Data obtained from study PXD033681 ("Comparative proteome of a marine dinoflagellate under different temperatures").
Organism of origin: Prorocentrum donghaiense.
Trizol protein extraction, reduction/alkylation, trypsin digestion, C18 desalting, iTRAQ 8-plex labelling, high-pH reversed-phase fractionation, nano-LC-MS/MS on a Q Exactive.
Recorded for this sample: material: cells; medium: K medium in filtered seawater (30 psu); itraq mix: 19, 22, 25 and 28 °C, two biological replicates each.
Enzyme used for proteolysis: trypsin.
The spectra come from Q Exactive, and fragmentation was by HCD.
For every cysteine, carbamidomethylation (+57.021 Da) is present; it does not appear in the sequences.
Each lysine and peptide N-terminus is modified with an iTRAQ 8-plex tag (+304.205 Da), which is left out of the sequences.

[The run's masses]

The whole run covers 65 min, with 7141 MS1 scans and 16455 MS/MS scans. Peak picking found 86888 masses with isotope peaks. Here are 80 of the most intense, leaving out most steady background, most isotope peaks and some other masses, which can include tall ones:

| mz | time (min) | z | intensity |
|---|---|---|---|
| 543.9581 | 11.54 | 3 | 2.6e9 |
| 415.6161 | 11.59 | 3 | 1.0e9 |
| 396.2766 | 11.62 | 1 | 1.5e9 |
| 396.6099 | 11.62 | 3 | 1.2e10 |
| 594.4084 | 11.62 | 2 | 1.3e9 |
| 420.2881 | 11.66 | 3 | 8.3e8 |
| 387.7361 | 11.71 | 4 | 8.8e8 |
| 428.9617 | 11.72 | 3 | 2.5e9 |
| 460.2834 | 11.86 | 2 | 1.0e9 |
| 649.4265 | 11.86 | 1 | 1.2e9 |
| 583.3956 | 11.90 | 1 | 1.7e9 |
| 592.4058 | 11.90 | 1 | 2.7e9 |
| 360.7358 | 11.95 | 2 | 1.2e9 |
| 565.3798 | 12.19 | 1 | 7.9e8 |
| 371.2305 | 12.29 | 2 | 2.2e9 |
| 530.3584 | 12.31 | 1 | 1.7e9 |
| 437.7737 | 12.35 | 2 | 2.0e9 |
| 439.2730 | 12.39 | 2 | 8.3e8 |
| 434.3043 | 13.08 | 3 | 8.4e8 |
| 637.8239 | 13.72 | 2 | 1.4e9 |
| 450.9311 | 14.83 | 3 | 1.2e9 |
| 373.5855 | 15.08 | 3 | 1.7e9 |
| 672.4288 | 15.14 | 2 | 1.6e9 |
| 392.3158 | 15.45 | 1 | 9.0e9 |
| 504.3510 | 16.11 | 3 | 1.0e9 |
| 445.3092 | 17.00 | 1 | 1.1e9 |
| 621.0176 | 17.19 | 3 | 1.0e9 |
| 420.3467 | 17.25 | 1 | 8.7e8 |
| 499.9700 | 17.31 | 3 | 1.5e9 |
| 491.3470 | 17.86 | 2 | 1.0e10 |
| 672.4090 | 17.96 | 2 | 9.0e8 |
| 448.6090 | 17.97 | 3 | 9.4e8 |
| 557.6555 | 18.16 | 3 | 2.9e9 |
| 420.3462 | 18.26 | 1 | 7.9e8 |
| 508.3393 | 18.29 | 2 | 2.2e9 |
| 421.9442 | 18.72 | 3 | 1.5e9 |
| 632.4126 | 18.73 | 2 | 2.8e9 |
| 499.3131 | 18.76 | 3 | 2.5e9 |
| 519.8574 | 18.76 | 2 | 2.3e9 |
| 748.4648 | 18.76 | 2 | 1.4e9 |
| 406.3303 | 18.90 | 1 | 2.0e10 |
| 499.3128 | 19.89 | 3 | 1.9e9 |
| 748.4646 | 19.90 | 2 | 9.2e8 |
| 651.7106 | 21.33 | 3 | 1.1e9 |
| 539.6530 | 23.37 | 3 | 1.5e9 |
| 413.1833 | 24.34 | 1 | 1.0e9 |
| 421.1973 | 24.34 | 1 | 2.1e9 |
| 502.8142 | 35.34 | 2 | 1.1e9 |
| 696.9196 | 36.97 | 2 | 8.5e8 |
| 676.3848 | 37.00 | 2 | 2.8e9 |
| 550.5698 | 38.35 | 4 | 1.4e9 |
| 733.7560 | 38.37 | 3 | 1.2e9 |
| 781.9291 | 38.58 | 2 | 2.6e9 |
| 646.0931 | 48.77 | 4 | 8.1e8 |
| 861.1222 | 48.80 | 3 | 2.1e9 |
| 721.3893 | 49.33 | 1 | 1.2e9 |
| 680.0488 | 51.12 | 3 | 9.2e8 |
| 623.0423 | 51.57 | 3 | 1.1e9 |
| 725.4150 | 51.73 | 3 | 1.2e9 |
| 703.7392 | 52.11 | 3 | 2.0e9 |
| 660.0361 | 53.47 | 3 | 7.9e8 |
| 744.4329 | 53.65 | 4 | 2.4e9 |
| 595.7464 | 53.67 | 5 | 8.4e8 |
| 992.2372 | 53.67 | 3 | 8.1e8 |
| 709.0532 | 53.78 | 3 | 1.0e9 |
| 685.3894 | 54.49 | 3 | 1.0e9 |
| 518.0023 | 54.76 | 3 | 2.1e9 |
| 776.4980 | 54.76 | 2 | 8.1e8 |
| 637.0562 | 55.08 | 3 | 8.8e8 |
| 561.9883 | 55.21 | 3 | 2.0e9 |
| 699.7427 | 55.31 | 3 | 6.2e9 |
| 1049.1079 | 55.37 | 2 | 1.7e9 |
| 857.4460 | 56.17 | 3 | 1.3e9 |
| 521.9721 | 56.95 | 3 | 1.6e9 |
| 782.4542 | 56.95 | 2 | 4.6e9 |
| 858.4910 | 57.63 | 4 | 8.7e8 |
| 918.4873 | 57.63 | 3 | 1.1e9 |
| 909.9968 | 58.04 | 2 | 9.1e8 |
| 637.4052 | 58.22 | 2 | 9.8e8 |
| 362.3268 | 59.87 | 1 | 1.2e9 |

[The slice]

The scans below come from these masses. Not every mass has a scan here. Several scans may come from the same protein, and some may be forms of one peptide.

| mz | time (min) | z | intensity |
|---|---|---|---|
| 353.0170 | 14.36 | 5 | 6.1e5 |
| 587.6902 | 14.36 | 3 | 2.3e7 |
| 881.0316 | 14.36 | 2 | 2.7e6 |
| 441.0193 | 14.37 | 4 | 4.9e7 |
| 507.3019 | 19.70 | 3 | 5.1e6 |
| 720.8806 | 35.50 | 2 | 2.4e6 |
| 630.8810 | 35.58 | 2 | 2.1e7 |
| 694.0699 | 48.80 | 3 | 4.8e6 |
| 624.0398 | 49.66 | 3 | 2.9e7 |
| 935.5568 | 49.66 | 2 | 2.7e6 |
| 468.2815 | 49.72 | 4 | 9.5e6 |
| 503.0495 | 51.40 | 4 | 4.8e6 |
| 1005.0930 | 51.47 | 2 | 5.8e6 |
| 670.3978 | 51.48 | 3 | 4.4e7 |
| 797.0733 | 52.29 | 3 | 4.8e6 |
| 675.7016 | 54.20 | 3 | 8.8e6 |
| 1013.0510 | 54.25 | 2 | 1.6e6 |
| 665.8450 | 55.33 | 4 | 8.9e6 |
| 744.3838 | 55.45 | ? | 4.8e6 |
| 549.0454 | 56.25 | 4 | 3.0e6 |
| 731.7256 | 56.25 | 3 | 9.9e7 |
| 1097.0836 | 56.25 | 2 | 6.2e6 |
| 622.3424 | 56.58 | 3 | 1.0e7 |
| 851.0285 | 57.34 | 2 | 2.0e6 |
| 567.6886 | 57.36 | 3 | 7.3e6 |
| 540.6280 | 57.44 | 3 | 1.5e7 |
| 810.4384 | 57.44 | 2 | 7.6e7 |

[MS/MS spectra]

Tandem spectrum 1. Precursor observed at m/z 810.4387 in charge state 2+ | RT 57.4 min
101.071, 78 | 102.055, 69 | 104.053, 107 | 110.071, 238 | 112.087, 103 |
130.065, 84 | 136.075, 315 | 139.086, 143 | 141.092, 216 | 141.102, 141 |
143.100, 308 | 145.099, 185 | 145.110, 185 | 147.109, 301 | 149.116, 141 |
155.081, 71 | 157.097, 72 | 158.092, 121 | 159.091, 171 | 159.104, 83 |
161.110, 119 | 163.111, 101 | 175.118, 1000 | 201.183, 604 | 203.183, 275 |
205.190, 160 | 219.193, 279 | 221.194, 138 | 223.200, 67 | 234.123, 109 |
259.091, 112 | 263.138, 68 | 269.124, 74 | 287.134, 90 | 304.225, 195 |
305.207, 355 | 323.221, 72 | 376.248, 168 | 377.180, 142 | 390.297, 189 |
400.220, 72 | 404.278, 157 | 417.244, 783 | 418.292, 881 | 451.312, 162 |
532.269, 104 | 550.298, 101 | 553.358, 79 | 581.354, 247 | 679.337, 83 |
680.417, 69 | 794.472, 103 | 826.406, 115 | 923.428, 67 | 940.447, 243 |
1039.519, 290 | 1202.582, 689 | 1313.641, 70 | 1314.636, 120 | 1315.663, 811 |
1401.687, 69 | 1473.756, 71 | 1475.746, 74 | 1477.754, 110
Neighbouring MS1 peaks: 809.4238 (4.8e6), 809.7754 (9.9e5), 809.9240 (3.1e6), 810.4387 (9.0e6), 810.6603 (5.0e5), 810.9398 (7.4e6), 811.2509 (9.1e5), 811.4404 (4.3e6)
Peak labels: 175.118 = y1 +R, 417.244 = y3 +LE, 532.269 = y4 +D, 679.337 = y5 +F, 826.406 = y6 +F, 940.447 = y7 +N, 1039.519 = y8 +V, 1202.582 = y9 +Y, 418.292 = b1 +I, 581.354 = b2 +Y, 680.417 = b3 +V, 794.472 = b4 +N, 158.092 = y1-NH3, 287.134 = y2-NH3, 400.220 = y3-NH3, 923.428 = y7-NH3, 390.297 = a1, 553.358 = a2, 263.138 = internal YV, 377.180 = internal YVN, 102.055 = immonium E, 112.087 = immonium R-NH3, 136.075 = immonium Y
ID: IYVNFFDLER, 99%
From: L-dopachrome isomerase (PCOR1329_LOCUS14754, A0ABN9QTC8, Prorocentrum cordatum)

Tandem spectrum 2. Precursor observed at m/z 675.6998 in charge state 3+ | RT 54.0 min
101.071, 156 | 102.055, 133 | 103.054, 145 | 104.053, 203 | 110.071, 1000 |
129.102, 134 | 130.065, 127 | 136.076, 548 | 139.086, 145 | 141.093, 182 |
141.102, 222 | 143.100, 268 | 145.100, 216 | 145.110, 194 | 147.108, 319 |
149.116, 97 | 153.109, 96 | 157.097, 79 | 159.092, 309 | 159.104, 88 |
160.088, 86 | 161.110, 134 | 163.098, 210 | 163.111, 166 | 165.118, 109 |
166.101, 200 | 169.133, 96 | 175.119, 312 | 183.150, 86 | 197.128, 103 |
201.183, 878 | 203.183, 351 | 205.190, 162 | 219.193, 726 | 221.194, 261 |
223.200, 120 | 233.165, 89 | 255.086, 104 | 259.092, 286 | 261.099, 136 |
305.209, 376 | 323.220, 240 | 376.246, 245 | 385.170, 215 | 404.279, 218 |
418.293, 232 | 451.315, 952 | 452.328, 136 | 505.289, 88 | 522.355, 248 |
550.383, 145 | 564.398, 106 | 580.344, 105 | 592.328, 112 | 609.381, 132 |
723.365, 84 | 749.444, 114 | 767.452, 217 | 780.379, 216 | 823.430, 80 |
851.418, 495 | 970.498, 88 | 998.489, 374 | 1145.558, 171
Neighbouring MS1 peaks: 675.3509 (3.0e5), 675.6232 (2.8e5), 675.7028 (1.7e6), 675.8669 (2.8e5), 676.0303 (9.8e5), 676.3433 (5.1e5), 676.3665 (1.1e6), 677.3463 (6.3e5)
Peak labels: 451.315 = y1 +K, 522.355 = y2 +A, 609.381 = y3 +S, 767.452 = y5 +GT, 376.246 = b1 +A, 505.289 = b2 +E, 592.328 = b3 +S, 723.365 = b4 +M, 780.379 = b5 +G, 851.418 = b6 +A, 998.489 = b7 +F, 1145.558 = b8 +F, 749.444 = y5-H2O, 102.055 = immonium E, 104.053 = immonium M, 305.209 = intact tag
ID: AESMGAFFIGTSAK, 99%
From: Uncharacterized protein (PCOR1329_LOCUS73187, A0ABN9X789, Prorocentrum cordatum)

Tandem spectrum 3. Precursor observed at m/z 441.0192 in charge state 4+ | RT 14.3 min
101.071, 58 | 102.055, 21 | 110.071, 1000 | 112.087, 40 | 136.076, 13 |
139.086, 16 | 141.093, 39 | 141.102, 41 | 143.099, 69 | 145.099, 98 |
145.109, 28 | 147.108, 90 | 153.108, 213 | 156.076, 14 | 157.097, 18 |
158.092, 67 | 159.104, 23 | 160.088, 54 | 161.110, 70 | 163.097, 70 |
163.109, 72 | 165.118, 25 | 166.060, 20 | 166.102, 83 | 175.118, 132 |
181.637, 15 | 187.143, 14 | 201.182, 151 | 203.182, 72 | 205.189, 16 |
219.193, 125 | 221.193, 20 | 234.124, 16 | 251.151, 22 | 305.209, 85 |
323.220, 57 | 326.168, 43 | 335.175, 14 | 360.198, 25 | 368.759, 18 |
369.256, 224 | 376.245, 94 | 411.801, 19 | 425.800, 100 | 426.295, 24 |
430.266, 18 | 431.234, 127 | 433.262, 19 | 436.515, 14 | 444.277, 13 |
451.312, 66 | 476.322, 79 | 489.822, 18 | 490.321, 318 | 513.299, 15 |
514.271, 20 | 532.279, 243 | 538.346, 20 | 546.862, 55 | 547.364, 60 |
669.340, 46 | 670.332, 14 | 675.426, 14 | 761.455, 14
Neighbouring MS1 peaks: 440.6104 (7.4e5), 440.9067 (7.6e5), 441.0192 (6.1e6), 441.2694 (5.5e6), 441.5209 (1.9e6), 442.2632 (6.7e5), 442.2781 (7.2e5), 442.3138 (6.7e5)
Peak labels: 175.118 = y1 +R, 360.198 = y3 +QG, 431.234 = y4 +A, 532.279 = y5 +T, 669.340 = y6 +H, 335.175 = y6^2, 369.256 = b1^2 +K, 425.800 = b2^2 +L, 490.321 = b3^2 +E, 546.862 = b4^2 +L, 444.277 = b6^3 +HT, 158.092 = y1-NH3, 514.271 = y5-H2O, 326.168 = y6-H2O^2, 538.346 = b4-NH3^2, 436.515 = p-H2O^4, 251.151 = internal LH, 101.071 = immonium Q, 102.055 = immonium E, 110.071 = immonium H, 112.087 = immonium R-NH3, 305.209 = intact tag, 547.364 = b4^2 isotope
ID: KLELHTAQGR, 99%
From: Peptidase S54 rhomboid domain-containing protein (PCOR1329_LOCUS18963, A0ABN9RC33, Prorocentrum cordatum)

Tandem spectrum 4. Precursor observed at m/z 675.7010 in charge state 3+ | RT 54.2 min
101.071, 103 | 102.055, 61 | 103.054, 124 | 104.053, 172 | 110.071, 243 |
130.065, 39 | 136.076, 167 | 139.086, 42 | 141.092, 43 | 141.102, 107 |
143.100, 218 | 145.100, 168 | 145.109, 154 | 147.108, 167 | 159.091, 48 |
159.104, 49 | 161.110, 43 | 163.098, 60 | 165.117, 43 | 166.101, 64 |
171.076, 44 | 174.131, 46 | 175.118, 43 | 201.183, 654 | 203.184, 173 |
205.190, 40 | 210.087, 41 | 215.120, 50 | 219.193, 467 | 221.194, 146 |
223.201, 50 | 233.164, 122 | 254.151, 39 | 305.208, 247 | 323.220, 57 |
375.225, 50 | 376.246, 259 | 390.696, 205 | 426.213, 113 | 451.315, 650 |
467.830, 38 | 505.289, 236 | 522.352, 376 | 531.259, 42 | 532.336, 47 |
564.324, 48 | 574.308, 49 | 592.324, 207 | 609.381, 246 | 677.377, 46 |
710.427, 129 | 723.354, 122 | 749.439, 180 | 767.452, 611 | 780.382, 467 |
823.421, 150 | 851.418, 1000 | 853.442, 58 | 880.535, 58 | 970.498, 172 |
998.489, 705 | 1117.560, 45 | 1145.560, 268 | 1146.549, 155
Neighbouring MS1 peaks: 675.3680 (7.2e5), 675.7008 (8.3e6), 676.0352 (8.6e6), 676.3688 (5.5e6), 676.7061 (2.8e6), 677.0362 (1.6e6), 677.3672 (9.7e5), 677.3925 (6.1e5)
The same precursor as scan 2 and at about the same time. Shared peaks include scan 2's b5, b6, b7, b8, y1, y2, y3 and y5.
Peak labels: 451.315 = y1 +K, 522.352 = y2 +A, 609.381 = y3 +S, 710.427 = y4 +T, 767.452 = y5 +G, 880.535 = y6 +I, 376.246 = b1 +A, 505.289 = b2 +E, 592.324 = b3 +S, 723.354 = b4 +M, 780.382 = b5 +G, 851.418 = b6 +A, 998.489 = b7 +F, 1145.560 = b8 +F, 749.439 = y5-H2O, 375.225 = y5-H2O^2, 574.308 = b3-H2O, 564.324 = a3, 823.421 = a6, 1117.560 = a8, 102.055 = immonium E, 104.053 = immonium M
ID: AESMGAFFIGTSAK, 99%
From: Uncharacterized protein (PCOR1329_LOCUS73187, A0ABN9X789, Prorocentrum cordatum)

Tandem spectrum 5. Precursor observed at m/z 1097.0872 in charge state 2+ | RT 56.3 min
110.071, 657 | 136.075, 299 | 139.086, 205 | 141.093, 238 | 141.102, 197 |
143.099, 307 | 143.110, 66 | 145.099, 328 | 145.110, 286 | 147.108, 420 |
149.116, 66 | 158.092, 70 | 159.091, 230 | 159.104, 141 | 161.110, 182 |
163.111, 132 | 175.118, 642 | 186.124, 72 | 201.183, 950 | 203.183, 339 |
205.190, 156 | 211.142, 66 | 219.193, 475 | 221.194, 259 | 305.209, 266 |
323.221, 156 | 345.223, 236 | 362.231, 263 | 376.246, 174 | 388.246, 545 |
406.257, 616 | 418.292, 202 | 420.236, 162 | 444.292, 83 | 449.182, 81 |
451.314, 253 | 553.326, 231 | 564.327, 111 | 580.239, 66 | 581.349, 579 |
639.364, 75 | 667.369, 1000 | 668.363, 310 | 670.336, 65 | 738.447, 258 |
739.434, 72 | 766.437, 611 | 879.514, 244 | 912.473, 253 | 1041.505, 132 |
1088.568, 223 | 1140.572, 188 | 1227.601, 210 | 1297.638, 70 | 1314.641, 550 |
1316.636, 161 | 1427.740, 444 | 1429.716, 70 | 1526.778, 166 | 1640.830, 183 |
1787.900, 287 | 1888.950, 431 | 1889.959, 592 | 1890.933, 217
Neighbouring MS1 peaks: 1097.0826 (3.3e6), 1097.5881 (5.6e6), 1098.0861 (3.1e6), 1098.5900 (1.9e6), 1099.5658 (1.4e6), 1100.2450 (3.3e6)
Peak labels: 175.118 = y1 +R, 345.223 = y3 +GI, 444.292 = y4 +V, 581.349 = y5 +H, 912.473 = y8 +MAE, 1041.505 = y9 +E, 1140.572 = y10 +V, 1227.601 = y11 +S, 1314.641 = y12 +S, 1427.740 = y13 +I, 1526.778 = y14 +V, 1640.830 = y15 +N, 1787.900 = y16 +F, 406.257 = b1 +T, 553.326 = b2 +F, 667.369 = b3 +N, 766.437 = b4 +V, 879.514 = b5 +I, 158.092 = y1-NH3, 564.327 = y5-NH3, 1888.950 = b15-NH3, 639.364 = a3, 1088.568 = p-NH3^2, 110.071 = immonium H, 305.209 = intact tag, 1889.959 = b15-NH3 isotope
ID: TFNVISSVEMAEHVGIR, 99%
From: sphingolipid C(9)-methyltransferase (PCOR1329_LOCUS10257, A0ABN9QDN5, Prorocentrum cordatum)

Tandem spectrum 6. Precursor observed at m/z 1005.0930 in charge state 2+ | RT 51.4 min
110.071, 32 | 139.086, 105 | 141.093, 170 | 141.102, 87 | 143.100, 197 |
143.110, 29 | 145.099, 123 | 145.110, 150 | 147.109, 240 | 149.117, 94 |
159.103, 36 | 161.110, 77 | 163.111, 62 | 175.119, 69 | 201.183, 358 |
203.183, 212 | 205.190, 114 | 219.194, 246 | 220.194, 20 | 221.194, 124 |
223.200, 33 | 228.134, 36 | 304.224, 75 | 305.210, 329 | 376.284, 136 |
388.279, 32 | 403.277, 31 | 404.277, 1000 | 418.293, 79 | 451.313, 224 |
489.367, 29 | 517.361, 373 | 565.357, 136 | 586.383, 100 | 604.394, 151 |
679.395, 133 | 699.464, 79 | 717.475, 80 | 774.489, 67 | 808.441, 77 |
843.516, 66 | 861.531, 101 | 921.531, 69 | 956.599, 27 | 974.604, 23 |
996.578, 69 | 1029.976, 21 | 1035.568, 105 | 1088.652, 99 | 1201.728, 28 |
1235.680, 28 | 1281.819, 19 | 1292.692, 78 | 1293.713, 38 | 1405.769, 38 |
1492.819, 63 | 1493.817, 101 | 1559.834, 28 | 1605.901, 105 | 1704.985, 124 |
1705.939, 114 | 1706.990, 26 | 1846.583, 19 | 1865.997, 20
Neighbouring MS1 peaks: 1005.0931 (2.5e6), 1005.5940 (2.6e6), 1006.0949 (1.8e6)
Peak labels: 451.313 = y1 +K, 565.357 = y2 +N, 679.395 = y3 +N, 808.441 = y4 +E, 921.531 = y5 +L, 1035.568 = y6 +N, 1235.680 = y8 +SI, 1292.692 = y9 +G, 1405.769 = y10 +L, 1492.819 = y11 +S, 1605.901 = y12 +I, 404.277 = b1 +V, 517.361 = b2 +I, 604.394 = b3 +S, 717.475 = b4 +L, 774.489 = b5 +G, 861.531 = b6 +S, 974.604 = b7 +I, 1088.652 = b8 +N, 1201.728 = b9 +L, 586.383 = b3-H2O, 699.464 = b4-H2O, 843.516 = b6-H2O, 956.599 = b7-H2O, 376.284 = a1, 489.367 = a2, 996.578 = p-NH3^2, 228.134 = internal IN, 305.210 = intact tag, 1493.817 = y11 isotope
ID: VISLGSINLENNK, 99%
From: L-dopachrome isomerase (PCOR1329_LOCUS14754, A0ABN9QTC8, Prorocentrum cordatum)

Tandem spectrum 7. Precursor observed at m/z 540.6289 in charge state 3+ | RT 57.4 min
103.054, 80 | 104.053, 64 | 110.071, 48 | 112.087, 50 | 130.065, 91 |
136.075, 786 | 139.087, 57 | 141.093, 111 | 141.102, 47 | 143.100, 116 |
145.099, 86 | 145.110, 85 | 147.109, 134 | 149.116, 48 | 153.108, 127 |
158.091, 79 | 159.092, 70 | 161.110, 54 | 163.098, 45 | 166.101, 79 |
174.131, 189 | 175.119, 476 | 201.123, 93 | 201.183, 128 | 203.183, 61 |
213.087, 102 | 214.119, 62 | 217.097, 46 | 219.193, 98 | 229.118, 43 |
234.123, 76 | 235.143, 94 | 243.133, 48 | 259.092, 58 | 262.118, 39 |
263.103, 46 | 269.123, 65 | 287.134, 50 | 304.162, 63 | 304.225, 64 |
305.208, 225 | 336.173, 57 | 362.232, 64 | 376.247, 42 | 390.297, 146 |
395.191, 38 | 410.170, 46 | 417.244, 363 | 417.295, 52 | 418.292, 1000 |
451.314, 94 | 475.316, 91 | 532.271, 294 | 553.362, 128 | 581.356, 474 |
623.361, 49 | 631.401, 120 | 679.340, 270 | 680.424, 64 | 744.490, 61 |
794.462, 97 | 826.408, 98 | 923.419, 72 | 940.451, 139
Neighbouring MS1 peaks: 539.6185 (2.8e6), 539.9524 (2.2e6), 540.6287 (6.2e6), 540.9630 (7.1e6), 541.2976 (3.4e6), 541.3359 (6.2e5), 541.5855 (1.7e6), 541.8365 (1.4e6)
The same neutral mass as scan 1, in a different charge state and at about the same time. The peaks in common include that scan's b3, b4, y1, y3, y4, y5, y6 and y7.
Peak labels: 175.119 = y1 +R, 304.162 = y2 +E, 417.244 = y3 +L, 532.271 = y4 +D, 679.340 = y5 +F, 826.408 = y6 +F, 940.451 = y7 +N, 418.292 = b1 +I, 581.356 = b2 +Y, 680.424 = b3 +V, 794.462 = b4 +N, 158.091 = y1-NH3, 287.134 = y2-NH3, 923.419 = y7-NH3, 390.297 = a1, 553.362 = a2, 201.123 = internal DL-CO, 214.119 = internal VN, 229.118 = internal DL, 234.123 = internal NF-CO, 243.133 = internal LE, 262.118 = internal NF, 263.103 = internal FD, 410.170 = internal FFD, 112.087 = immonium R-NH3, 136.075 = immonium Y
ID: IYVNFFDLER, 99%
From: L-dopachrome isomerase (PCOR1329_LOCUS14754, A0ABN9QTC8, Prorocentrum cordatum)

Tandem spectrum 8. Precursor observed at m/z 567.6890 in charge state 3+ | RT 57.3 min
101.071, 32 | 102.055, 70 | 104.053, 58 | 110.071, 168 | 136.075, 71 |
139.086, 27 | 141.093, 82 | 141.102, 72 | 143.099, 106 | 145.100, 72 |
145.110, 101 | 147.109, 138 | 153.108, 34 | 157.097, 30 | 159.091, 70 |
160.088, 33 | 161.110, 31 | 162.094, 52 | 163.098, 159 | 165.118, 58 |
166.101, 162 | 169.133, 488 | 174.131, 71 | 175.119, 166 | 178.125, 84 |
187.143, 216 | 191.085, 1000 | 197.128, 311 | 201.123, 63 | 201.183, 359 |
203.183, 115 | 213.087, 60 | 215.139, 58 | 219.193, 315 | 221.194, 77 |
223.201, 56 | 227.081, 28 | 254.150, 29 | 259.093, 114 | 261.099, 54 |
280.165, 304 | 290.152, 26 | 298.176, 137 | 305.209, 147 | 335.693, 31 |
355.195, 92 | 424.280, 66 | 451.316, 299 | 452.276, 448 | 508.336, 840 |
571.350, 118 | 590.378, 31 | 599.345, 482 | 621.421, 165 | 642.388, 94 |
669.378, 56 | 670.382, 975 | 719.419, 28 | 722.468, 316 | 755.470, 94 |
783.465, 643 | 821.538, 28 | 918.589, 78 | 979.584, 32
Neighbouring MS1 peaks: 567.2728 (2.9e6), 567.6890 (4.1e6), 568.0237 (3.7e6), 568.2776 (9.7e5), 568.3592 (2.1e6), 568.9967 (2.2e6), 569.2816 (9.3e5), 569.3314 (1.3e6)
Peak labels: 451.316 = y1 +K, 508.336 = y2 +G, 621.421 = y3 +L, 722.468 = y4 +T, 821.538 = y5 +V, 918.589 = y6 +P, 452.276 = b1 +F, 599.345 = b2 +F, 670.382 = b3 +A, 783.465 = b4 +L, 979.584 = b6 +PV, 424.280 = a1, 571.350 = a2, 642.388 = a3, 755.470 = a4, 169.133 = internal PV-CO, 187.143 = internal TL-CO, 197.128 = internal PV, 201.123 = internal VT, 215.139 = internal TL, 280.165 = internal PVT-H2O, 298.176 = internal PVT, 305.209 = intact tag
ID: FFALPVTLGK, 99%
From: Lactate/malate dehydrogenase C-terminal domain-containing protein (PCOR1329_LOCUS17916, A0ABN9R777, Prorocentrum cordatum)

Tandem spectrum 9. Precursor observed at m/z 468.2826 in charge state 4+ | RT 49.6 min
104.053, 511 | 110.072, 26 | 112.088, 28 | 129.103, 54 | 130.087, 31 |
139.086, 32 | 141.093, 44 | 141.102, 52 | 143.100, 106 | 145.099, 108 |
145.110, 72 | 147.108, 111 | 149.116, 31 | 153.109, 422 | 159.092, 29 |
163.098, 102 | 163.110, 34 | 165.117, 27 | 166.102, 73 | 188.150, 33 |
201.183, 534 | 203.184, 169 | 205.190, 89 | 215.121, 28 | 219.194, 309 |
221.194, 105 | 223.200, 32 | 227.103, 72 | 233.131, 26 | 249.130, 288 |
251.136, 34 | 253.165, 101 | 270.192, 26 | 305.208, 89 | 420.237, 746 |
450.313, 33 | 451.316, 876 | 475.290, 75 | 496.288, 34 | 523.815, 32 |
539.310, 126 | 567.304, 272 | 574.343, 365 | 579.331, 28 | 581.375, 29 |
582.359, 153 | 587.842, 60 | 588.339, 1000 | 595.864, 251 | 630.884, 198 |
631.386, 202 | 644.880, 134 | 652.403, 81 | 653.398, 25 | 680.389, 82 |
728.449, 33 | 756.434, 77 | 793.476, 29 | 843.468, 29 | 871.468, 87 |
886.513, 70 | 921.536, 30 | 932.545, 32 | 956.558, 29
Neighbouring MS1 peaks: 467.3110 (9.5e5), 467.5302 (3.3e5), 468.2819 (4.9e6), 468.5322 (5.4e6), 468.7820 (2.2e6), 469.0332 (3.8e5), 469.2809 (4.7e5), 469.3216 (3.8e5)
Peak labels: 451.316 = y1 +K, 582.359 = y2 +M, 921.536 = y5 +PEL, 595.864 = y7^2 +LR, 652.403 = y8^2 +L, 420.237 = b1 +D, 567.304 = b2 +F, 680.389 = b3 +L, 793.476 = b4 +L, 475.290 = b5^2 +R, 523.815 = b6^2 +P, 588.339 = b7^2 +E, 644.880 = b8^2 +L, 932.545 = b5-NH3, 579.331 = b7-H2O^2, 539.310 = a2, 227.103 = internal PE, 270.192 = internal LR, 496.288 = internal LRPE, 104.053 = immonium M, 112.088 = immonium R-NH3
ID: DFLLRPELMK, 99%
From: RNA helicase (PCOR1329_LOCUS35545, A0ABN9T4P3, Prorocentrum cordatum)

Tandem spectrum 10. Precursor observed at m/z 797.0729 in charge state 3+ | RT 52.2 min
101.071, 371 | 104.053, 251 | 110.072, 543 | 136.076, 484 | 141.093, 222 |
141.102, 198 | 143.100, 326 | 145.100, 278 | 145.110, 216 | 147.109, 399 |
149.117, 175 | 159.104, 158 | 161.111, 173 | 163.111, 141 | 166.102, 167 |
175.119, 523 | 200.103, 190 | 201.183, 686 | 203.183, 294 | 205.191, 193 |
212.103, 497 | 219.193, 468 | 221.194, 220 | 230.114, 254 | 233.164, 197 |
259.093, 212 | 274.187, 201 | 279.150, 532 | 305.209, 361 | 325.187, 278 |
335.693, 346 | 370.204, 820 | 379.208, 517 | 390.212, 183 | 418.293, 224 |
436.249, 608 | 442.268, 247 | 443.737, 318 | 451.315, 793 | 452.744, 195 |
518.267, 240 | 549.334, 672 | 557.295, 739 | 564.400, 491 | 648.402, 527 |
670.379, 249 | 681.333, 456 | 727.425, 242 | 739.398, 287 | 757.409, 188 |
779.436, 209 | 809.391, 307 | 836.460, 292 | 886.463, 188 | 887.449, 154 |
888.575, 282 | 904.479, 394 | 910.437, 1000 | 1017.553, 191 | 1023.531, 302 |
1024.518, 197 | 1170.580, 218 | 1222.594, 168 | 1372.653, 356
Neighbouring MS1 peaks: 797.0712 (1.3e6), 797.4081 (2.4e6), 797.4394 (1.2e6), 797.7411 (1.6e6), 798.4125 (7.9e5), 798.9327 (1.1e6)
Peak labels: 175.119 = y1 +R, 390.212 = y4 +SGA, 518.267 = y5 +Q, 681.333 = y6 +Y, 809.391 = y7 +Q, 910.437 = y8 +T, 1023.531 = y9 +I, 1170.580 = y10 +F, 1372.653 = y12 +DS, 442.268 = b1 +H, 557.295 = b2 +D, 279.150 = b2^2, 757.409 = b4 +VT, 379.208 = b4^2, 904.479 = b5 +F, 452.744 = b5^2, 1017.553 = b6 +I, 739.398 = b4-H2O, 370.204 = b4-H2O^2, 886.463 = b5-H2O, 443.737 = b5-H2O^2, 212.103 = internal TQ-H2O, 230.114 = internal TQ, 101.071 = immonium Q, 110.072 = immonium H, 136.076 = immonium Y
ID: HDVTFIDSFITQYQSGAR, 98%
From: Protein arginine methyltransferase NDUFAF7 (PCOR1329_LOCUS60800, A0ABN9VTM7, Prorocentrum cordatum)

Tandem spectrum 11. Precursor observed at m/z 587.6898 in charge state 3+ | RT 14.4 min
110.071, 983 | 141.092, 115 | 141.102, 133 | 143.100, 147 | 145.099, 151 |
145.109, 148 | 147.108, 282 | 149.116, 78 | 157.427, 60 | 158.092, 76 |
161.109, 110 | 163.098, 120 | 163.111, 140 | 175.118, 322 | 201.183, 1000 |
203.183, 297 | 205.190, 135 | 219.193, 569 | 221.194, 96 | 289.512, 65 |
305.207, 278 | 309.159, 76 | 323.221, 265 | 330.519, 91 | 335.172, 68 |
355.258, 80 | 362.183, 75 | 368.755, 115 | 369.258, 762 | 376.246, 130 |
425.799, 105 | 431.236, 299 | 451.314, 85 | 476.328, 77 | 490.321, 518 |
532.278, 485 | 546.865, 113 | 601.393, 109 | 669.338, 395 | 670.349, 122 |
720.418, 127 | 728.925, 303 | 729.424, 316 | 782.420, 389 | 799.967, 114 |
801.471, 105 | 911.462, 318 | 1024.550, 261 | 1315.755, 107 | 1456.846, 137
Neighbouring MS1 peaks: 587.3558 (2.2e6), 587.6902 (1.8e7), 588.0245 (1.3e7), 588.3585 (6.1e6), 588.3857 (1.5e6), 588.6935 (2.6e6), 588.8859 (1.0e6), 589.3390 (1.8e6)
Same neutral mass as scan 3, in a different charge state and at about the same time. Recurring here: that scan's b2^2, b3^2, b4^2, y1, y4, y5, y6 and y6^2.
Peak labels: 175.118 = y1 +R, 431.236 = y4 +AQG, 532.278 = y5 +T, 669.338 = y6 +H, 335.172 = y6^2, 782.420 = y7 +L, 911.462 = y8 +E, 1024.550 = y9 +L, 369.258 = b1^2 +K, 425.799 = b2^2 +L, 490.321 = b3^2 +E, 546.865 = b4^2 +L, 158.092 = y1-NH3, 110.071 = immonium H
ID: KLELHTAQGR, 99%
From: Peptidase S54 rhomboid domain-containing protein (PCOR1329_LOCUS18963, A0ABN9RC33, Prorocentrum cordatum)

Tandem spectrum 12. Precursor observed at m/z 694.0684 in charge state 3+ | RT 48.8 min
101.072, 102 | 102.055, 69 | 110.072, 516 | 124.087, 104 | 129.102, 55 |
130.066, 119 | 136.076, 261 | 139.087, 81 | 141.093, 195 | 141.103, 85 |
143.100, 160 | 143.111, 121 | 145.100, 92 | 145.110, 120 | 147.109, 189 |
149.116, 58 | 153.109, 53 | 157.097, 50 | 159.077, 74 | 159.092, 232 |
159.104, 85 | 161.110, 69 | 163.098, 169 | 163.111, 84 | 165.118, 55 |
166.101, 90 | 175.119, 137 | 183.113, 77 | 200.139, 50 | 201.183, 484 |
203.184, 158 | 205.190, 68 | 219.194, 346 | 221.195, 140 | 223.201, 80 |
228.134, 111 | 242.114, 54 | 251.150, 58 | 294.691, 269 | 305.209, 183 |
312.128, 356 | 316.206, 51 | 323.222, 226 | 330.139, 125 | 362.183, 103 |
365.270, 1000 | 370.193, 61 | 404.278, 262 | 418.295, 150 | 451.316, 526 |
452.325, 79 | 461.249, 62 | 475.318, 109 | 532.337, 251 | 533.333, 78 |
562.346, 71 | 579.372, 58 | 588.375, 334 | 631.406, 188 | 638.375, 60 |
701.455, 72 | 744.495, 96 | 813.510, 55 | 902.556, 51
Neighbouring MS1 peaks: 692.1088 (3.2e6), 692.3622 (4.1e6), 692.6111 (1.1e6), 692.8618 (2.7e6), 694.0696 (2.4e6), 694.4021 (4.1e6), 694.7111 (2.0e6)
Peak labels: 451.316 = y1 +K, 588.375 = y2 +H, 294.691 = y2^2, 701.455 = y3 +I, 404.278 = b1 +V, 532.337 = b2 +Q, 631.406 = b3 +V, 744.495 = b4 +L, 902.556 = b6 +SA, 813.510 = b5-H2O, 101.072 = immonium Q, 110.072 = immonium H, 305.209 = intact tag
ID: VQVLSAADGSFIHK, 99%
From: E3 ubiquitin-protein ligase TRIM71 (PCOR1329_LOCUS18846, A0ABN9RBN9, Prorocentrum cordatum)

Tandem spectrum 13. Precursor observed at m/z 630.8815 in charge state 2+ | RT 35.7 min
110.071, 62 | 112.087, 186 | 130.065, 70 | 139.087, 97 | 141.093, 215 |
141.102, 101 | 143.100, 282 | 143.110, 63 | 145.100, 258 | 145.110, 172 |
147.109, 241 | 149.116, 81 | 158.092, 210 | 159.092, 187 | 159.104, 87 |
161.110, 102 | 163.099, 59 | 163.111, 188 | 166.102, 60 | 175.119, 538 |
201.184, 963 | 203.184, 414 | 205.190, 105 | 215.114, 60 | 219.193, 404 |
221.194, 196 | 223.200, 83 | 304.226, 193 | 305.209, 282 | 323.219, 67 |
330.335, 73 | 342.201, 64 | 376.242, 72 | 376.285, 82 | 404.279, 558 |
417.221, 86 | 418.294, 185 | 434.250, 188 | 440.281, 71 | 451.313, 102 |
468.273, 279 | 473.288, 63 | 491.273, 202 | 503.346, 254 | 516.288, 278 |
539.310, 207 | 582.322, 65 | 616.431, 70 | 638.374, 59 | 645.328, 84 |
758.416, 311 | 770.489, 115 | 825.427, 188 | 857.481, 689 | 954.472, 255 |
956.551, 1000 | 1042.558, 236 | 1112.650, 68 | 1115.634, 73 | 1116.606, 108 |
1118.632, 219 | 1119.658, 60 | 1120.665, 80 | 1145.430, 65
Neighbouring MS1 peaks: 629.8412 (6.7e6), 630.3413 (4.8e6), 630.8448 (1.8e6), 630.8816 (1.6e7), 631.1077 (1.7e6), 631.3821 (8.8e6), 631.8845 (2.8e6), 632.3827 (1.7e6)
Peak labels: no assignments
ID: not identified

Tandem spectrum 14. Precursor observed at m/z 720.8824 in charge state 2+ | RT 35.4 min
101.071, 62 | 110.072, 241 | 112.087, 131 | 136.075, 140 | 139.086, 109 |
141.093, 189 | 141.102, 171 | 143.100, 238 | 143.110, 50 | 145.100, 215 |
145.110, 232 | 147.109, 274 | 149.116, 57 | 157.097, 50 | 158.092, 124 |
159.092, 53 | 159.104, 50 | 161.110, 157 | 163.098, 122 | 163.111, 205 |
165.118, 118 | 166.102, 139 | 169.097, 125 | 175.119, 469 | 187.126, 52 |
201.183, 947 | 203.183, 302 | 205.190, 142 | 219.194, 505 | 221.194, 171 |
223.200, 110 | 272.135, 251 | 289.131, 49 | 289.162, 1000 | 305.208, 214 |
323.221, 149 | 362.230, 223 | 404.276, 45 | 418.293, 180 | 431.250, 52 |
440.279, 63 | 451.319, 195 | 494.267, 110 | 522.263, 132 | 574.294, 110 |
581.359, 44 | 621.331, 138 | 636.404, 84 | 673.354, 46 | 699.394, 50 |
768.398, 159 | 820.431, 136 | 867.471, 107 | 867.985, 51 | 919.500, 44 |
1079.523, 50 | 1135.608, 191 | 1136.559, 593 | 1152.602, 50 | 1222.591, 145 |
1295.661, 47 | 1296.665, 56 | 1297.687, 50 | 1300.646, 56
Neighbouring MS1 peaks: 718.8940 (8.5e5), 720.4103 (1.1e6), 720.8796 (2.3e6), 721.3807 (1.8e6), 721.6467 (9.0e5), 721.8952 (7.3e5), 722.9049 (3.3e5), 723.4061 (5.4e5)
Peak labels: 175.119 = y1 +R, 289.162 = y2 +N, 574.294 = y5 +LGD, 673.354 = y6 +V, 820.431 = y7 +F, 919.500 = y8 +V, 1079.523 = y9 +C, 362.230 = b1 +G, 522.263 = b2 +C, 621.331 = b3 +V, 768.398 = b4 +F, 867.471 = b5 +V, 1152.602 = b8 +LGD, 158.092 = y1-NH3, 272.135 = y2-NH3, 494.267 = a2, 112.087 = immonium R-NH3
ID: GCVFVLGDNR, 99%
From: Mitochondrial inner membrane protease subunit (PCOR1329_LOCUS27365, A0ABN9S7W9, Prorocentrum cordatum)

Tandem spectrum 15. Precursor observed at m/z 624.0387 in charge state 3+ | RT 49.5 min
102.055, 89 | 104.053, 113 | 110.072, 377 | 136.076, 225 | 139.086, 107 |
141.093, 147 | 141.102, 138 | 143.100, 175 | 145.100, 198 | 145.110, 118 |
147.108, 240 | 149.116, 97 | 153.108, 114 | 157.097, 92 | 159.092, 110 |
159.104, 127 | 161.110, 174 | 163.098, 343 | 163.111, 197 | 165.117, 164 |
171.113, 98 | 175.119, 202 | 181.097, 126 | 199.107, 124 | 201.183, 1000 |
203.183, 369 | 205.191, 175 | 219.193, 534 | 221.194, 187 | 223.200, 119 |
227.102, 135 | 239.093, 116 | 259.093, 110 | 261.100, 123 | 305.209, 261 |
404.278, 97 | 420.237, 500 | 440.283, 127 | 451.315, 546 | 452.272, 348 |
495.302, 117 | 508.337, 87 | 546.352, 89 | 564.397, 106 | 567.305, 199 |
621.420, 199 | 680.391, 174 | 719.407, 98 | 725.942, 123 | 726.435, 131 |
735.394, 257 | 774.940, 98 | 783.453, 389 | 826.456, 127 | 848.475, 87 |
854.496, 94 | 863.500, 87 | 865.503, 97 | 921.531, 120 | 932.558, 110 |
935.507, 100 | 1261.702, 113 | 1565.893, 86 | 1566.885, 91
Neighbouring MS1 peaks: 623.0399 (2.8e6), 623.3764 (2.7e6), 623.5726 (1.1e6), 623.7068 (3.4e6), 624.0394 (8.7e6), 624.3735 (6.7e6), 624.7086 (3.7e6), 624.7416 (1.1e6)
The same neutral mass as scan 9, in a different charge state and at about the same time. The peaks in common include scan 9's b1, b2, b3, y1 and y5.
Peak labels: 451.315 = y1 +K, 921.531 = y5, 725.942 = y9^2, 420.237 = b1 +D, 567.305 = b2 +F, 680.391 = b3 +L, 102.055 = immonium E, 104.053 = immonium M, 305.209 = intact tag
ID: DFLLRPELMK, 98%
From: RNA helicase (PCOR1329_LOCUS35545, A0ABN9T4P3, Prorocentrum cordatum)

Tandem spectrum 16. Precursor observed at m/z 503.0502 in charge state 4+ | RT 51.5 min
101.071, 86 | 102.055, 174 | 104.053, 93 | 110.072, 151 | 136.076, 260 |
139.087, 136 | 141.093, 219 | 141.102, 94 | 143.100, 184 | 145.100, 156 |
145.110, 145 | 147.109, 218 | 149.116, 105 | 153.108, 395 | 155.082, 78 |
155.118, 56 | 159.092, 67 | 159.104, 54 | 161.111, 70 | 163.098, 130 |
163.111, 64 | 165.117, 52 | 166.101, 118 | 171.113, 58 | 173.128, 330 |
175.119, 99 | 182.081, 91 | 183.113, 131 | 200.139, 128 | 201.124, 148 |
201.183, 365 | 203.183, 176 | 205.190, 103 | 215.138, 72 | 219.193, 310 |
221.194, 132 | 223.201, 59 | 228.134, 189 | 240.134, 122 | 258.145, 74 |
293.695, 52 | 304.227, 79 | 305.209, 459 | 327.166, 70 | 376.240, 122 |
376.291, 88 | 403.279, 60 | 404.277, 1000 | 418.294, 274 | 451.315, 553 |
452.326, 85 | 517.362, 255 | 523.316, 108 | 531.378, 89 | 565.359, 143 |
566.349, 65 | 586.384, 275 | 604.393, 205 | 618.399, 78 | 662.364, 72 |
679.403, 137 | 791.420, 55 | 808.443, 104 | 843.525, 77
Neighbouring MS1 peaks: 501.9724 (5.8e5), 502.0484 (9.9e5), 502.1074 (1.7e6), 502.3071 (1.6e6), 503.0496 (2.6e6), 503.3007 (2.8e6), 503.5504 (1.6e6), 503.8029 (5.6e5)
Same neutral mass as scan 6, in a different charge state and at about the same time. Shared peaks include scan 6's b1, b2, b3, y1, y2, y3 and y4.
Peak labels: 451.315 = y1 +K, 565.359 = y2 +N, 679.403 = y3 +N, 808.443 = y4 +E, 404.277 = b1 +V, 517.362 = b2 +I, 604.393 = b3 +S, 791.420 = y4-NH3, 586.384 = b3-H2O, 843.525 = b6-H2O, 240.134 = internal SLG-H2O, 258.145 = internal SLG, 102.055 = immonium E, 305.209 = intact tag
ID: VISLGSINLENNK, 99%
From: L-dopachrome isomerase (PCOR1329_LOCUS14754, A0ABN9QTC8, Prorocentrum cordatum)

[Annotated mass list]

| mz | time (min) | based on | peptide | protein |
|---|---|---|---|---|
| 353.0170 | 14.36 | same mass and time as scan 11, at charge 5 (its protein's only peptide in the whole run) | KLELHTAQGR | Peptidase S54 rhomboid domain-containing protein (A0ABN9RC33) (rests on one peptide) |
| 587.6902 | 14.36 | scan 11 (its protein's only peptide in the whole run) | KLELHTAQGR | Peptidase S54 rhomboid domain-containing protein (A0ABN9RC33) (rests on one peptide) |
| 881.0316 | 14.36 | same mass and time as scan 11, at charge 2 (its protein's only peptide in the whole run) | KLELHTAQGR | Peptidase S54 rhomboid domain-containing protein (A0ABN9RC33) (rests on one peptide) |
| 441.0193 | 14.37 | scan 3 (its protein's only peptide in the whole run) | KLELHTAQGR | Peptidase S54 rhomboid domain-containing protein (A0ABN9RC33) (rests on one peptide) |
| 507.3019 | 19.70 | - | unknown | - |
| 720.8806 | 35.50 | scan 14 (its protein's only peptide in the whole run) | GCVFVLGDNR | Mitochondrial inner membrane protease subunit (A0ABN9S7W9) (rests on one peptide) |
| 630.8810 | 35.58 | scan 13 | unknown | - |
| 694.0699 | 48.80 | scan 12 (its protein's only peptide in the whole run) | VQVLSAADGSFIHK | E3 ubiquitin-protein ligase TRIM71 (A0ABN9RBN9) (rests on one peptide) |
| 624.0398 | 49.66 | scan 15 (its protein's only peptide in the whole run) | DFLLRPELMK | RNA helicase (A0ABN9T4P3) (rests on one peptide) |
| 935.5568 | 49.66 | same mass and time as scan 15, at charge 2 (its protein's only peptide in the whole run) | DFLLRPELMK | RNA helicase (A0ABN9T4P3) (rests on one peptide) |
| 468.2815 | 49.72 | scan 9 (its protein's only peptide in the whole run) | DFLLRPELMK | RNA helicase (A0ABN9T4P3) (rests on one peptide) |
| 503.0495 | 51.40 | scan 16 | VISLGSINLENNK | L-dopachrome isomerase (A0ABN9QTC8) |
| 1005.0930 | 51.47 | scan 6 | VISLGSINLENNK | L-dopachrome isomerase (A0ABN9QTC8) |
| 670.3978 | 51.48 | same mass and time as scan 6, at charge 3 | VISLGSINLENNK | L-dopachrome isomerase (A0ABN9QTC8) |
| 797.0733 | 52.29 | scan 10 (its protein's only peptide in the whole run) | HDVTFIDSFITQYQSGAR | Protein arginine methyltransferase NDUFAF7 (A0ABN9VTM7) (rests on one peptide) |
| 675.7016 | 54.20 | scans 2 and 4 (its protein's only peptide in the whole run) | AESMGAFFIGTSAK | Uncharacterized protein (A0ABN9X789) (rests on one peptide) |
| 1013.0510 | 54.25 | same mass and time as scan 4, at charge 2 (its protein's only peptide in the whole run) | AESMGAFFIGTSAK | Uncharacterized protein (A0ABN9X789) (rests on one peptide) |
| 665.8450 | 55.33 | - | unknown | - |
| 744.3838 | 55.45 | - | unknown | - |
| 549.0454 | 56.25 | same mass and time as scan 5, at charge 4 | TFNVISSVEMAEHVGIR | sphingolipid C(9)-methyltransferase (A0ABN9QDN5) |
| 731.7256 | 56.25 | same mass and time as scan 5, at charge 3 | TFNVISSVEMAEHVGIR | sphingolipid C(9)-methyltransferase (A0ABN9QDN5) |
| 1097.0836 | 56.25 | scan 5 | TFNVISSVEMAEHVGIR | sphingolipid C(9)-methyltransferase (A0ABN9QDN5) |
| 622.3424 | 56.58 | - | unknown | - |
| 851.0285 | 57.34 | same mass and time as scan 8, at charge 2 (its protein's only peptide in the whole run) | FFALPVTLGK | Lactate/malate dehydrogenase C-terminal domain-containing protein (A0ABN9R777) (rests on one peptide) |
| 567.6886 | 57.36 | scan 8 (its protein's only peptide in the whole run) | FFALPVTLGK | Lactate/malate dehydrogenase C-terminal domain-containing protein (A0ABN9R777) (rests on one peptide) |
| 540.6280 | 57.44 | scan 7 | IYVNFFDLER | L-dopachrome isomerase (A0ABN9QTC8) |
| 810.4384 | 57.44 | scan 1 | IYVNFFDLER | L-dopachrome isomerase (A0ABN9QTC8) |

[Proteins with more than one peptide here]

- Scans 1, 6, 7 and 16: 2 peptides of L-dopachrome isomerase (PCOR1329_LOCUS14754, A0ABN9QTC8, Prorocentrum cordatum). These scans cover residues 27-39 and 59-68 of its 80 residues.